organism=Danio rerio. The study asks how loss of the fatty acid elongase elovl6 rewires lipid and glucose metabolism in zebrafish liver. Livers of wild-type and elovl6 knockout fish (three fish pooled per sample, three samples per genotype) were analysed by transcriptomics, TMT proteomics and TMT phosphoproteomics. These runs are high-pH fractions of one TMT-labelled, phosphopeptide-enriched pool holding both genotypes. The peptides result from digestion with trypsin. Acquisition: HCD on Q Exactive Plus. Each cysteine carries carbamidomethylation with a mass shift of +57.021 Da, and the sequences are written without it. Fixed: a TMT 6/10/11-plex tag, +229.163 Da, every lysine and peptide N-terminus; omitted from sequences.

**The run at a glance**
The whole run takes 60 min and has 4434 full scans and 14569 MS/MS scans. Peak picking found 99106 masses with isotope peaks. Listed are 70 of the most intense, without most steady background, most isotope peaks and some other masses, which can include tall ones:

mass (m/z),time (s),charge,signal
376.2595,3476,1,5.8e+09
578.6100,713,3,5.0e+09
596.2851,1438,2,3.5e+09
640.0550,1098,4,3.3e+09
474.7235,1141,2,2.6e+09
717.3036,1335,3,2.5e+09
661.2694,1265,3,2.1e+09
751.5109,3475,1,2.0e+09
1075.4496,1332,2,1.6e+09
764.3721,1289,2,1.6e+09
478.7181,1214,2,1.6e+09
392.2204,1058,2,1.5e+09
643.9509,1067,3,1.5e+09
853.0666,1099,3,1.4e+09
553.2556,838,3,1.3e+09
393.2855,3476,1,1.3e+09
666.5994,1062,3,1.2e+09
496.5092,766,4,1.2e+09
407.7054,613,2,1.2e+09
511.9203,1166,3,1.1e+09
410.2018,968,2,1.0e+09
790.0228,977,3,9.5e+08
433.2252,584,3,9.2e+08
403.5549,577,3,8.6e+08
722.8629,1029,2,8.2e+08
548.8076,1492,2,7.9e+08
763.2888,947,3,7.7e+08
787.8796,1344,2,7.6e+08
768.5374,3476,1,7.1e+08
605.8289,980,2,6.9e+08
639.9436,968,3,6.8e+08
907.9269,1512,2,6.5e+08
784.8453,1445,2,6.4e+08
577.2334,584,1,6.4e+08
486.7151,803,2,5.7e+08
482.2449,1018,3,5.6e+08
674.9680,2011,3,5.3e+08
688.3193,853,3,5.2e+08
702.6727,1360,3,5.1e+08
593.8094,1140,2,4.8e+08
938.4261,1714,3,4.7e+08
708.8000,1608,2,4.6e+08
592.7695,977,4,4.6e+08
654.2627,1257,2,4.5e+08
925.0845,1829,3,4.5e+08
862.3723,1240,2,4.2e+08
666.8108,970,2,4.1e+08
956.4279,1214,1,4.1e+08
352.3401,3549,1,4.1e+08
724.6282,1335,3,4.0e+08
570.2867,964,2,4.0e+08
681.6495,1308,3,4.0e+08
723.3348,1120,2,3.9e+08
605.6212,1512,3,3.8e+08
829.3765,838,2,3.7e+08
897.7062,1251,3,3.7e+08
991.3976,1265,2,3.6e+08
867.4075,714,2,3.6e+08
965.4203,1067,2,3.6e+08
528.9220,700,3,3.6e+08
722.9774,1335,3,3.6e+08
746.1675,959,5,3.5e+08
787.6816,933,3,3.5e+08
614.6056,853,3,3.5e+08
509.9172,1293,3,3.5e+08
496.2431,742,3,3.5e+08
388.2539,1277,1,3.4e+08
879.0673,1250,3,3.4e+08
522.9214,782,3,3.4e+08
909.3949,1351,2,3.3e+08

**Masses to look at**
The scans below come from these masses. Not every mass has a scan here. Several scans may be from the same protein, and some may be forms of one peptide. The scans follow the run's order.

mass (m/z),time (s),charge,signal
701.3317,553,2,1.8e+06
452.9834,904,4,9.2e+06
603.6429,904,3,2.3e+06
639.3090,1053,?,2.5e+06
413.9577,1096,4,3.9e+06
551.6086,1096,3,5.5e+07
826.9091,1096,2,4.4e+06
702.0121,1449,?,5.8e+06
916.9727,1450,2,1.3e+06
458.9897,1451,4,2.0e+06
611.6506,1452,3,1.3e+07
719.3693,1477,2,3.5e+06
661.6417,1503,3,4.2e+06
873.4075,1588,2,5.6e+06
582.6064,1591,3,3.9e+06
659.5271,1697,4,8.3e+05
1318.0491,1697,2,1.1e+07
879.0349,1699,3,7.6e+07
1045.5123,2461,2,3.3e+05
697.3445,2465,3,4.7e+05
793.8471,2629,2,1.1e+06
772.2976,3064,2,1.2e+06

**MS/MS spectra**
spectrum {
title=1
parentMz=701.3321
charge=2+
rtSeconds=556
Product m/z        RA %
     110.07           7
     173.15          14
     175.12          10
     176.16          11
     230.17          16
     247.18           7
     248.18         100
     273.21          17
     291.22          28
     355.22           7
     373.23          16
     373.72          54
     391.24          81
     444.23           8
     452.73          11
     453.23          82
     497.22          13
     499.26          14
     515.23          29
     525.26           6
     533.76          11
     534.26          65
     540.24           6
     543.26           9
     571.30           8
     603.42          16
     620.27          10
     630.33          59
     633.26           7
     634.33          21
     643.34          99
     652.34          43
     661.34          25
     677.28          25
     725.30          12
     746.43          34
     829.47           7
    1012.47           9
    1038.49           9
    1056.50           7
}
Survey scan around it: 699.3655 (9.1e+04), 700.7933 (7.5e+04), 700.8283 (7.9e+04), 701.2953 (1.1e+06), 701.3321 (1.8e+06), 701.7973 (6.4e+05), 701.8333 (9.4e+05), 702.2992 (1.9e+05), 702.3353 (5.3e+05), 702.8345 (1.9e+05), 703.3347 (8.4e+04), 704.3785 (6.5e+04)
Fragment assignments: no assignments
Proposed peptide: unidentified

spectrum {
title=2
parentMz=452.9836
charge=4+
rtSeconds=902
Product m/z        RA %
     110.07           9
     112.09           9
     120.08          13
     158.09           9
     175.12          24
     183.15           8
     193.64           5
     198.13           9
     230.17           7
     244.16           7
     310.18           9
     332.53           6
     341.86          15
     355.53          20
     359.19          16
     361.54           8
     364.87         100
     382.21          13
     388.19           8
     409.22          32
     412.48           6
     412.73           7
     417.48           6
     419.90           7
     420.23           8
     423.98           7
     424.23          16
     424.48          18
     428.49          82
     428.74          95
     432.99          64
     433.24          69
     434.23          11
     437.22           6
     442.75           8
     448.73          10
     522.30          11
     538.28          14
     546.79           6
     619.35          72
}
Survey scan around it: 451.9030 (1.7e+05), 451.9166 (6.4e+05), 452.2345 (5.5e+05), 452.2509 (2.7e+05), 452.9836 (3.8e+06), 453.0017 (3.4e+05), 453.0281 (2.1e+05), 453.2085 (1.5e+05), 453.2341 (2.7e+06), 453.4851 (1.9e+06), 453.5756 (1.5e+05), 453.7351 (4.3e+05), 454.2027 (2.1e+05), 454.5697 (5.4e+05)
Fragment assignments: 428.74 [p-H3PO4 4+ M+1], 428.49 [p-H3PO4 4+], 619.35 [y5], 409.22 [y3], 175.12 [y1], 341.86 [b6 3+], 120.08 [F immonium], 434.23 [b5 2+], 522.30 [y4], 448.73 [p-NH3 4+], 112.09 [R-NH3 immonium], 158.09 [y1-NH3], 310.18 [y5 2+], 110.07 [H immonium], 230.17 [tag ion], 546.79 [b7-H3PO4 2+], 193.64 [b1 2+]
Proposed peptide: RETHNRS[+79.9663]PISFR (very strong, 98%)
Protein: non-specific serine/threonine protein kinase (sik2b, E7F378)

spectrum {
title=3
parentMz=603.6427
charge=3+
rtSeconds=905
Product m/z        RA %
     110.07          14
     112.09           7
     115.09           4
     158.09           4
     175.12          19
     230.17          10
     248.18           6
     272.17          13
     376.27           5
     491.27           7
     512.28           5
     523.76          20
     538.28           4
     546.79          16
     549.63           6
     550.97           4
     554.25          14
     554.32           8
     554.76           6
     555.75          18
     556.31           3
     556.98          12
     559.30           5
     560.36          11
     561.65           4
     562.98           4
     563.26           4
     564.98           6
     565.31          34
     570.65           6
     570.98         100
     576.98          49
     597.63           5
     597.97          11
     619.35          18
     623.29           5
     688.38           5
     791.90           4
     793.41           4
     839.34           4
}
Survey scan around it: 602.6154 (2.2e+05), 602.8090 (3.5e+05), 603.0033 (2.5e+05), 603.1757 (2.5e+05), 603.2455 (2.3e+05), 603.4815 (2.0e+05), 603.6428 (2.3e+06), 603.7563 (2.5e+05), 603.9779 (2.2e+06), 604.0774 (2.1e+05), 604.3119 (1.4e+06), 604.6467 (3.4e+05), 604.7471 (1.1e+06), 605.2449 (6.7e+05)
Fragment assignments: 570.98 [p-H3PO4 3+], 175.12 [y1], 619.35 [y5], 546.79 [b7-H3PO4 2+], 110.07 [H immonium], 597.97 [p-NH3 3+], 230.17 [tag ion], 112.09 [R-NH3 immonium], 688.38 [y6-H3PO4], 597.63 [p-H2O 3+], 512.28 [b6 2+], 158.09 [y1-NH3]
Proposed peptide: RETHNRS[+79.9663]PISFR (strong, 90%)
Protein: non-specific serine/threonine protein kinase (sik2b, E7F378)

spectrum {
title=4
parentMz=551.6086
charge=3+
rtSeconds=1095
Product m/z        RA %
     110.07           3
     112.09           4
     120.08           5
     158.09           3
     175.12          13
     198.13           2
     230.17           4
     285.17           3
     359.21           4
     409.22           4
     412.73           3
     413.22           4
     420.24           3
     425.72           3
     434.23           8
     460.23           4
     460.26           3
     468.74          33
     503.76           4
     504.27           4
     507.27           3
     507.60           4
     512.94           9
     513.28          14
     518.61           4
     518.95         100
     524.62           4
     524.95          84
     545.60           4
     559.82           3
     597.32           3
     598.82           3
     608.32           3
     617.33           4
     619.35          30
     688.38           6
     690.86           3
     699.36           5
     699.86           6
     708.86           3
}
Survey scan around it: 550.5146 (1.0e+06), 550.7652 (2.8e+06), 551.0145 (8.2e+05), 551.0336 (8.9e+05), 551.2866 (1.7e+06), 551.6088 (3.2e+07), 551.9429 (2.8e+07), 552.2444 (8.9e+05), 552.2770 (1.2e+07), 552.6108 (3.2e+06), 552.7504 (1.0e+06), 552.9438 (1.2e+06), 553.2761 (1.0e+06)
Relative to scan 2, this peptide measures about 156.10 Da lighter. Shared peaks include scan 2's y1, y3 and y5.
Fragment assignments: 518.95 [p-H3PO4 3+], 468.74 [b6-H3PO4 2+], 619.35 [y5], 175.12 [y1], 434.23 [b5 2+], 688.38 [y6-H3PO4], 120.08 [F immonium], 545.60 [p-H2O 3+], 112.09 [R-NH3 immonium], 409.22 [y3], 617.33 [b9-H3PO4 2+], 230.17 [tag ion], 359.21 [b1], 110.07 [H immonium], 158.09 [y1-NH3], 425.72 [b5-NH3 2+], 597.32 [b3], 690.86 [b10-H3PO4 2+], 460.26 [b2], 598.82 [y10-H3PO4 2+]
Proposed peptide: ETHNRS[+79.9663]PISFR (very strong, 99%)
Protein: non-specific serine/threonine protein kinase (sik2b, E7F378)

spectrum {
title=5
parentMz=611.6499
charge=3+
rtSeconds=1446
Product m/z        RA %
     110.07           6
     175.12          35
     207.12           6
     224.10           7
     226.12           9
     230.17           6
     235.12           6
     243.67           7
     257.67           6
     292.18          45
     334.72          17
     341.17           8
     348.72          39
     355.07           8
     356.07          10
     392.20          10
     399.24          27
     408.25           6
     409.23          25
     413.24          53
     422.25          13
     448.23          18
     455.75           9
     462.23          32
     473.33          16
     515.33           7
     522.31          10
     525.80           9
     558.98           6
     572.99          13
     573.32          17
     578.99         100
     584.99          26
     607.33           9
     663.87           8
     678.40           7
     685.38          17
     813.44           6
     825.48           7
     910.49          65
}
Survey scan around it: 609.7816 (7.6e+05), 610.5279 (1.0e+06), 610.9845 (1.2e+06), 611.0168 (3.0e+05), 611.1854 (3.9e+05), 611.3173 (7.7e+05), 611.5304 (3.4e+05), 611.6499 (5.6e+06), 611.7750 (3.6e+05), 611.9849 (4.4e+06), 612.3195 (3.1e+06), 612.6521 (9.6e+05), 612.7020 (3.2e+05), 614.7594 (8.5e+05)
Fragment assignments: 578.99 [p-H3PO4 3+], 910.49 [y7], 413.24 [b5-H3PO4 2+], 292.18 [b3-H3PO4 2+], 348.72 [b4-H3PO4 2+], 175.12 [y1], 462.23 [b5 2+], 409.23 [y3], 685.38 [y5], 522.31 [y4], 392.20 [y3-NH3], 455.75 [y7 2+], 607.33 [b8-H3PO4 2+], 525.80 [b7-H3PO4 2+], 226.12 [int PQ], 341.17 [b3 2+], 663.87 [b9-H3PO4 2+], 825.48 [b5-H3PO4], 230.17 [tag ion], 813.44 [y6], 257.67 [b2 2+], 110.07 [H immonium], 235.12 [int PH], 207.12 [int PH-CO]
Proposed peptide: RQS[+79.9663]LEPQYLPHR (very strong, 99%)
Protein: non-specific serine/threonine protein kinase (sik2b, E7F378)

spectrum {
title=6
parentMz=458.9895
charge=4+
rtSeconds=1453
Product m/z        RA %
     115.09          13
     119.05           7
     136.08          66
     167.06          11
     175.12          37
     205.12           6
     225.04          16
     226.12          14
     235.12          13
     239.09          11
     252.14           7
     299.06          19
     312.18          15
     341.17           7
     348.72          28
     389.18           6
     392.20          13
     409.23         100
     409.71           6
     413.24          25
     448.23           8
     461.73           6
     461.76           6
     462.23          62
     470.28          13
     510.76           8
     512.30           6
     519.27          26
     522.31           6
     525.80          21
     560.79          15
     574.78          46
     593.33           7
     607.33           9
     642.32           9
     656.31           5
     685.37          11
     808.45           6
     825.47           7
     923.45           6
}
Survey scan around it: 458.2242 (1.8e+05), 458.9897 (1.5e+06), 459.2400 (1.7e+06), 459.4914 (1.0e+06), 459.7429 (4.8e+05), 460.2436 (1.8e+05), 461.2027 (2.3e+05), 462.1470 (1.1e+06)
The same neutral mass as scan 5, in a different charge state and at about the same time. Recurring here: scan 5's b3 2+, b5 2+, y1, y3, y4 and y5.
Fragment assignments: 409.23 [y3], 136.08 [Y immonium], 462.23 [b5 2+], 574.78 [b7 2+], 175.12 [y1], 348.72 [b4-H3PO4 2+], 413.24 [b5-H3PO4 2+], 525.80 [b7-H3PO4 2+], 312.18 [y2], 226.12 [int PQ], 235.12 [int PH], 392.20 [y3-NH3], 685.37 [y5], 607.33 [b8-H3PO4 2+], 510.76 [b6 2+], 341.17 [b3 2+], 825.47 [b5-H3PO4], 205.12 [y3 2+], 389.18 [int PQY], 461.76 [b6-H3PO4 2+], 522.31 [y4], 923.45 [b5], 656.31 [b8 2+]
Proposed peptide: RQS[+79.9663]LEPQYLPHR (very strong, 99%)
Protein: non-specific serine/threonine protein kinase (sik2b, E7F378)

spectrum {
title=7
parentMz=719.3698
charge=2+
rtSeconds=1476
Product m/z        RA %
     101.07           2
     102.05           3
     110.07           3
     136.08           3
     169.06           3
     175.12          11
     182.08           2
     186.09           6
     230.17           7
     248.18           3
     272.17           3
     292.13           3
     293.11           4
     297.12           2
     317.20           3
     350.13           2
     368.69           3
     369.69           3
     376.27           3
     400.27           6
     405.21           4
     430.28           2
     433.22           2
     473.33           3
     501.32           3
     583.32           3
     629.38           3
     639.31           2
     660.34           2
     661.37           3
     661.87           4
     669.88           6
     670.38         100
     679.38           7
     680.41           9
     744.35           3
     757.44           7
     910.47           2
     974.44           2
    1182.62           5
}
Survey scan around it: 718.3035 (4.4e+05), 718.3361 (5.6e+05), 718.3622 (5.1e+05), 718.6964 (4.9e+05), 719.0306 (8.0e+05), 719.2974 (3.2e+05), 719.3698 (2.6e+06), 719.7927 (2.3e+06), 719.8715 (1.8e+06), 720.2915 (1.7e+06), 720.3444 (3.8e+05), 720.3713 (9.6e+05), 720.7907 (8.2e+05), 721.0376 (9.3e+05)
Fragment assignments: 670.38 [p-H3PO4 2+], 175.12 [y1], 230.17 [tag ion], 757.44 [b5], 102.05 [E immonium], 629.38 [b4], 583.32 [y5-H3PO4], 317.20 [b1], 473.33 [a3], 501.32 [b3], 101.07 [Q immonium], 910.47 [y8-H3PO4], 430.28 [b2]
Proposed peptide: SLAQQPS[+79.9663]IER (moderate, 75%); another sequence or form (very weak, 25%)
Protein: Arf-GAP with Rho-GAP domain, ANK repeat and PH domain-containing protein 1 (LOC100005008, E7F871), if the peptide is right

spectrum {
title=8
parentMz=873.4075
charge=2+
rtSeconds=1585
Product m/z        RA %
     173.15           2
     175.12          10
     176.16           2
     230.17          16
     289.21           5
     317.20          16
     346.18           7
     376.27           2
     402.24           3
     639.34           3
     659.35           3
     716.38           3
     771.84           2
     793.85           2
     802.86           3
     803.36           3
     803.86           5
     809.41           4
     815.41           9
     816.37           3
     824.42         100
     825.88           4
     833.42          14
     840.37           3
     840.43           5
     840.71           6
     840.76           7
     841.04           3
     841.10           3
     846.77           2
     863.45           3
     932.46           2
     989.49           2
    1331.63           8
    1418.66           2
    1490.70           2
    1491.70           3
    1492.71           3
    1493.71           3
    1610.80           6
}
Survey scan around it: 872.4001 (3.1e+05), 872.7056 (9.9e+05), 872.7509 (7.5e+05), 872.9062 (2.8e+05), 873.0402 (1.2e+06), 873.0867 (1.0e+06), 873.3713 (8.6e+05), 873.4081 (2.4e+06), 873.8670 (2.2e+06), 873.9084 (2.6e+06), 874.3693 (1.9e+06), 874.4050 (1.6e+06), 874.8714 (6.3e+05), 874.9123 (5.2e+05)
Fragment assignments: 824.42 [p-H3PO4 2+], 317.20 [b1], 230.17 [tag ion], 175.12 [y1], 1331.63 [y13-H3PO4], 289.21 [a1], 402.24 [y3], 716.38 [b6], 659.35 [y5], 863.45 [b7], 989.49 [b9-H3PO4], 932.46 [y8-H3PO4]
Proposed peptide: SPSGSAFGS[+79.9663]QENLR (strong, 90%)
Protein: Dedicator of cytokinesis protein 7 isoform X1 (dock7, A0A8M9Q6X7)

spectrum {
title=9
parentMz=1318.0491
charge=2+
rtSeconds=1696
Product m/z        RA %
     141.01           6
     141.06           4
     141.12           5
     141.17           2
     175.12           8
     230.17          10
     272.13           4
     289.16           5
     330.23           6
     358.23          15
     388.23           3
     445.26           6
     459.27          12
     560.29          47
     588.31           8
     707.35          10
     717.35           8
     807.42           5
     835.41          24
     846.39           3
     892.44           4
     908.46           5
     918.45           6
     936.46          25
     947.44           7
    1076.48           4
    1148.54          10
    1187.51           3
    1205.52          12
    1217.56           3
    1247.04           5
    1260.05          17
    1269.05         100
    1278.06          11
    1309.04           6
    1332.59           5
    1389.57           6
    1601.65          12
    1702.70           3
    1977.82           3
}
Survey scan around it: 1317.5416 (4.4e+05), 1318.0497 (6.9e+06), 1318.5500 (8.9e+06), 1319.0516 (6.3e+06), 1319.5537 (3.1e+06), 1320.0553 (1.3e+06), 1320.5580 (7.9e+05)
Fragment assignments: 1269.05 [p-H3PO4 2+], 560.29 [b3], 936.46 [b6], 835.41 [b5], 358.23 [b1], 1601.65 [y14-H3PO4], 459.27 [y4], 1205.52 [y10], 707.35 [b4], 230.17 [tag ion], 1148.54 [b8], 175.12 [y1], 717.35 [y6], 588.31 [y5], 947.44 [y8], 445.26 [b2], 1309.04 [p-H2O 2+], 330.23 [a1], 918.45 [b6-H2O], 1389.57 [y12-H3PO4], 289.16 [y2], 1332.59 [b10-H3PO4], 807.42 [a5], 908.46 [a6], 1076.48 [y9], 272.13 [y2-NH3], 1977.82 [y17-H3PO4], 388.23 [y3], 1217.56 [b9-H3PO4], 1187.51 [y10-H2O], 1702.70 [y15-H3PO4], 846.39 [y7]
Proposed peptide: QSDFQTPDS[+79.9663]DEETEEEAVNR (very strong, 99%)
Protein: Abscission/NoCut checkpoint regulator (zfyve19, Q6DH17)

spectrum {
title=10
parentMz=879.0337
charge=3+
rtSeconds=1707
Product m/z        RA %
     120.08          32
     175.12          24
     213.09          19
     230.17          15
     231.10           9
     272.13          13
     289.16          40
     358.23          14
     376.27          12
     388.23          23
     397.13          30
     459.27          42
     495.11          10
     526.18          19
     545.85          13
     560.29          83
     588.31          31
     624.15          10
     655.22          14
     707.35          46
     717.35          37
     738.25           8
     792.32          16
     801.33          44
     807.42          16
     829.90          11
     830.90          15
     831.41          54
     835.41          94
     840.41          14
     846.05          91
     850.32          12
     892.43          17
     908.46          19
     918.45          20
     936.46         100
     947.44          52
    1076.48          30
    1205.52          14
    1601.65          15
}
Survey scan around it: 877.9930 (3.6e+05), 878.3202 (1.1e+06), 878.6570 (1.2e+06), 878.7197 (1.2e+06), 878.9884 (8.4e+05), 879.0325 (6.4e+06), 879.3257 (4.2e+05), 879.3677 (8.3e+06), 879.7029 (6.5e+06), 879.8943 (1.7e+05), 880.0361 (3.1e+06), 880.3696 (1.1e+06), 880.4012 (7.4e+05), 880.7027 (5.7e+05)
Same neutral mass as scan 9, at another charge and at about the same time. Shared peaks include scan 9's y2, y3, y4, y5, y6, y8, y9 and y10.
Fragment assignments: 936.46 [b6], 835.41 [b5], 560.29 [b3], 947.44 [y8], 707.35 [b4], 801.33 [y14-H3PO4 2+], 459.27 [y4], 289.16 [y2], 717.35 [y6], 120.08 [F immonium], 588.31 [y5], 1076.48 [y9], 175.12 [y1], 388.23 [y3], 918.45 [b6-H2O], 908.46 [a6], 213.09 [int PD], 807.42 [a5], 230.17 [tag ion], 1601.65 [y14-H3PO4], 1205.52 [y10], 358.23 [b1], 272.13 [y2-NH3], 850.32 [y14 2+], 495.11 [int PDS[+79.9663]D], 624.15 [int PDS[+79.9663]DE], 231.10 [int ET]
Proposed peptide: QSDFQTPDS[+79.9663]DEETEEEAVNR (very strong, 99%)
Protein: Abscission/NoCut checkpoint regulator (zfyve19, Q6DH17)

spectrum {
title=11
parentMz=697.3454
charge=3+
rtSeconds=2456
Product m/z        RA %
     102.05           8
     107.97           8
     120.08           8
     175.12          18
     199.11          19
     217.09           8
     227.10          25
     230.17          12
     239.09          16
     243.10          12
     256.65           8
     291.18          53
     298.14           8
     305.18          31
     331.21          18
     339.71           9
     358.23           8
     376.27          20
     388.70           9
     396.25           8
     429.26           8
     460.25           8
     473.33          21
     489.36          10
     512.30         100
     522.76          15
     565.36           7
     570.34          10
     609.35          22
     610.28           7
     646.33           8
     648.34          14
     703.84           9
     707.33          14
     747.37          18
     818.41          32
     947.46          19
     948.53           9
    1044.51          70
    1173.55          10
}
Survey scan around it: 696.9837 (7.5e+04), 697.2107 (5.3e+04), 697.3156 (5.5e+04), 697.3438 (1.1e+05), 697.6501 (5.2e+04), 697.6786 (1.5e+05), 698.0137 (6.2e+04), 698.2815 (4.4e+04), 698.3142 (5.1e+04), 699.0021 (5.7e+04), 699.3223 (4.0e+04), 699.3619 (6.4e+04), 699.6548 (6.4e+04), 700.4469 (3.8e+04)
Fragment assignments: 512.30 [b3-H3PO4], 1044.51 [y9], 818.41 [y7], 227.10 [int EP], 609.35 [b4-H3PO4], 199.11 [int EP-CO], 947.46 [y8], 331.21 [y3], 747.37 [y6], 175.12 [y1], 522.76 [y9 2+], 707.33 [b4], 230.17 [tag ion], 1173.55 [y10], 948.53 [b7-H3PO4], 298.14 [int PEA], 460.25 [y4], 429.26 [b2], 102.05 [E immonium], 646.33 [y5], 358.23 [b1], 610.28 [b3]
Proposed peptide: QAT[+79.9663]PPLEPEATWEGVR (very strong, 99%)
Protein: Pre-mRNA-processing factor 40 homolog A (prpf40a, Q7ZUE4)

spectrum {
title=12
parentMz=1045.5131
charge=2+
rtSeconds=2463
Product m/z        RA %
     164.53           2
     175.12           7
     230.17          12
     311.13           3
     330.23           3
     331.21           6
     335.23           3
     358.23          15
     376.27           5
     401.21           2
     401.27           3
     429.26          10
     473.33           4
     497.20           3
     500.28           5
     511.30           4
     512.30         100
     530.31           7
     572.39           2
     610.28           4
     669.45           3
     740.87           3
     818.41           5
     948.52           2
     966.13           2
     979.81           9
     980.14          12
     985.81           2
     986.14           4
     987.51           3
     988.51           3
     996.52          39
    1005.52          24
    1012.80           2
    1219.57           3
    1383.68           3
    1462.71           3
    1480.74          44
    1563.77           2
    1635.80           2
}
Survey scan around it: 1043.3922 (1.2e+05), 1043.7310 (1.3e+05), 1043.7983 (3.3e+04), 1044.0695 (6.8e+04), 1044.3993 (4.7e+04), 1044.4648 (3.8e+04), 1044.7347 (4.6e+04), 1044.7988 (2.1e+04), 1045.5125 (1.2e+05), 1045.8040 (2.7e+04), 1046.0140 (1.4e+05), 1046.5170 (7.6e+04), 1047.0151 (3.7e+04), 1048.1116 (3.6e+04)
Same neutral mass as scan 11, in a different charge state and at about the same time. Shared peaks include scan 11's b1, b2, b3, y1, y3 and y7.
Fragment assignments: 512.30 [b3-H3PO4], 1480.74 [y13], 996.52 [p-H3PO4 2+], 358.23 [b1], 230.17 [tag ion], 429.26 [b2], 175.12 [y1], 331.21 [y3], 818.41 [y7], 610.28 [b3], 330.23 [a1], 1383.68 [y12], 1462.71 [y13-H2O], 740.87 [y13 2+], 401.27 [a2], 948.52 [b7-H3PO4], 1563.77 [y14-H3PO4]
Proposed peptide: QAT[+79.9663]PPLEPEATWEGVR (very strong, 99%)
Protein: Pre-mRNA-processing factor 40 homolog A (prpf40a, Q7ZUE4)

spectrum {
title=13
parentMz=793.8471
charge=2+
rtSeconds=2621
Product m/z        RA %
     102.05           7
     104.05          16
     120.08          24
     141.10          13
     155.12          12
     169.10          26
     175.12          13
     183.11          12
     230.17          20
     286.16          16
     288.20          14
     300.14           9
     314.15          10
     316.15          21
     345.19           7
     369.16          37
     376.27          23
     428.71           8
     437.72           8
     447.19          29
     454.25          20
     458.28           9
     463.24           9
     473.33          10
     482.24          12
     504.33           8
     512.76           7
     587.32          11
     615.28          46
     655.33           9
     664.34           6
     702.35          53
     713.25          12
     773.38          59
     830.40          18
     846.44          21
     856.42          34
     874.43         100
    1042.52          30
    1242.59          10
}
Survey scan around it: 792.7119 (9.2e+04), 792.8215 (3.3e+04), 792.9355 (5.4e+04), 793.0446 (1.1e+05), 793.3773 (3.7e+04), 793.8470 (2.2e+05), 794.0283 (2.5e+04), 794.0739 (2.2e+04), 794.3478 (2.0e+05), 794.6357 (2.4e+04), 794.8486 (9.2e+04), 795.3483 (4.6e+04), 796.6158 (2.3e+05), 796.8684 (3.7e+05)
Fragment assignments: 874.43 [b6], 773.38 [b5], 702.35 [b4], 615.28 [y6-H3PO4], 856.42 [b6-H2O], 1042.52 [b8], 447.19 [y4-H3PO4], 169.10 [int PA], 316.15 [y3-H3PO4], 846.44 [a6], 230.17 [tag ion], 104.05 [M immonium], 141.10 [int PA-CO], 713.25 [y6], 587.32 [b3], 1242.59 [b10-H3PO4], 458.28 [b2], 300.14 [int PAM], 345.19 [b1], 102.05 [E immonium]
Proposed peptide: DLEDATPAMS[+79.9663]LD (very strong, 99%)
Protein: Bystin (bysl, Q7T3F8)

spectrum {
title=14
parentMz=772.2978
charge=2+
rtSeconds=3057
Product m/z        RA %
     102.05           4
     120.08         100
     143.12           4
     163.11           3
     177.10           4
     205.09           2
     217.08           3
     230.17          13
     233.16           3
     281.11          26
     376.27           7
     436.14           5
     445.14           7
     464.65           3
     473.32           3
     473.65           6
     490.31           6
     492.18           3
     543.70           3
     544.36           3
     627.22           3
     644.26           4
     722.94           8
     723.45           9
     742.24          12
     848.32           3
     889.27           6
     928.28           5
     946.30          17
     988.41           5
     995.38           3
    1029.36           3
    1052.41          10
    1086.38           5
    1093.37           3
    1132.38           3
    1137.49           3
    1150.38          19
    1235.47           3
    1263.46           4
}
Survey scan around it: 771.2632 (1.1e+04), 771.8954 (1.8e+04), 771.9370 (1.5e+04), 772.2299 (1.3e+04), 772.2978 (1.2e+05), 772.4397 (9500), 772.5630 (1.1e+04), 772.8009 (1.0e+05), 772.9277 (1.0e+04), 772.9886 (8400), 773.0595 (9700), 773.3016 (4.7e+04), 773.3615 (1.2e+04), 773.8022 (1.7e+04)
Fragment assignments: 120.08 [F immonium], 281.11 [y2], 1150.38 [b8], 946.30 [b6], 230.17 [tag ion], 742.24 [b4], 1052.41 [b8-H3PO4], 889.27 [b5], 1086.38 [b8-CH4SO], 928.28 [b6-H2O], 1263.46 [b9], 177.10 [int GF-CO], 644.26 [b4-H3PO4], 848.32 [b6-H3PO4], 1093.37 [b7], 1132.38 [b8-H2O], 995.38 [b7-H3PO4], 1029.36 [b7-CH4SO], 627.22 [b3], 1235.47 [a9], 205.09 [int GF]
Proposed peptide: S[+79.9663]DDDM[+15.9949]GFGLFD (very strong, 99%)
Protein: Large ribosomal subunit protein P2 (rplp2b, A7E2K4)

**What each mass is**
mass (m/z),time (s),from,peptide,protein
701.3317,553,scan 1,unassigned,-
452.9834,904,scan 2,RETHNRS[+79.9663]PISFR,sik2b
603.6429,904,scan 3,RETHNRS[+79.9663]PISFR,sik2b
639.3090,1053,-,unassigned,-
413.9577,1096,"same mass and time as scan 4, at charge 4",ETHNRS[+79.9663]PISFR,sik2b
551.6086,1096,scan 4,ETHNRS[+79.9663]PISFR,sik2b
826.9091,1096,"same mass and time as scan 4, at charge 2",ETHNRS[+79.9663]PISFR,sik2b
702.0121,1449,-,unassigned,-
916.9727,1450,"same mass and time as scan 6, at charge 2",RQS[+79.9663]LEPQYLPHR,sik2b
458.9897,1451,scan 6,RQS[+79.9663]LEPQYLPHR,sik2b
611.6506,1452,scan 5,RQS[+79.9663]LEPQYLPHR,sik2b
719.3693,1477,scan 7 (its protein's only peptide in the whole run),SLAQQPS[+79.9663]IER (uncertain),"Arf-GAP with Rho-GAP domain, ANK repeat and PH domain-containing protein 1 (E7F871), if the peptide is right (rests on one peptide)"
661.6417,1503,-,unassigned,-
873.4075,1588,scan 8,SPSGSAFGS[+79.9663]QENLR,dock7
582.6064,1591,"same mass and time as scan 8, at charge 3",SPSGSAFGS[+79.9663]QENLR,dock7
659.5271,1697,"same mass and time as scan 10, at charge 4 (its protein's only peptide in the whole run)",QSDFQTPDS[+79.9663]DEETEEEAVNR,zfyve19 (rests on one peptide)
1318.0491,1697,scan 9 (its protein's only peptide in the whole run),QSDFQTPDS[+79.9663]DEETEEEAVNR,zfyve19 (rests on one peptide)
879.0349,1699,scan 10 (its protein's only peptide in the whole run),QSDFQTPDS[+79.9663]DEETEEEAVNR,zfyve19 (rests on one peptide)
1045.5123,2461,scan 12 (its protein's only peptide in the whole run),QAT[+79.9663]PPLEPEATWEGVR,prpf40a (rests on one peptide)
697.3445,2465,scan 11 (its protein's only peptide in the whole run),QAT[+79.9663]PPLEPEATWEGVR,prpf40a (rests on one peptide)
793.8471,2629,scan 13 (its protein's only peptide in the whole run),DLEDATPAMS[+79.9663]LD,bysl (rests on one peptide)
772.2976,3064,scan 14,S[+79.9663]DDDM[+15.9949]GFGLFD,rplp2b

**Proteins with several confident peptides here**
- Scans 2, 3, 4, 5 and 6: 3 peptides of non-specific serine/threonine protein kinase (sik2b, E7F378). These scans cover residues 572-583 and 673-684 of its 896 residues.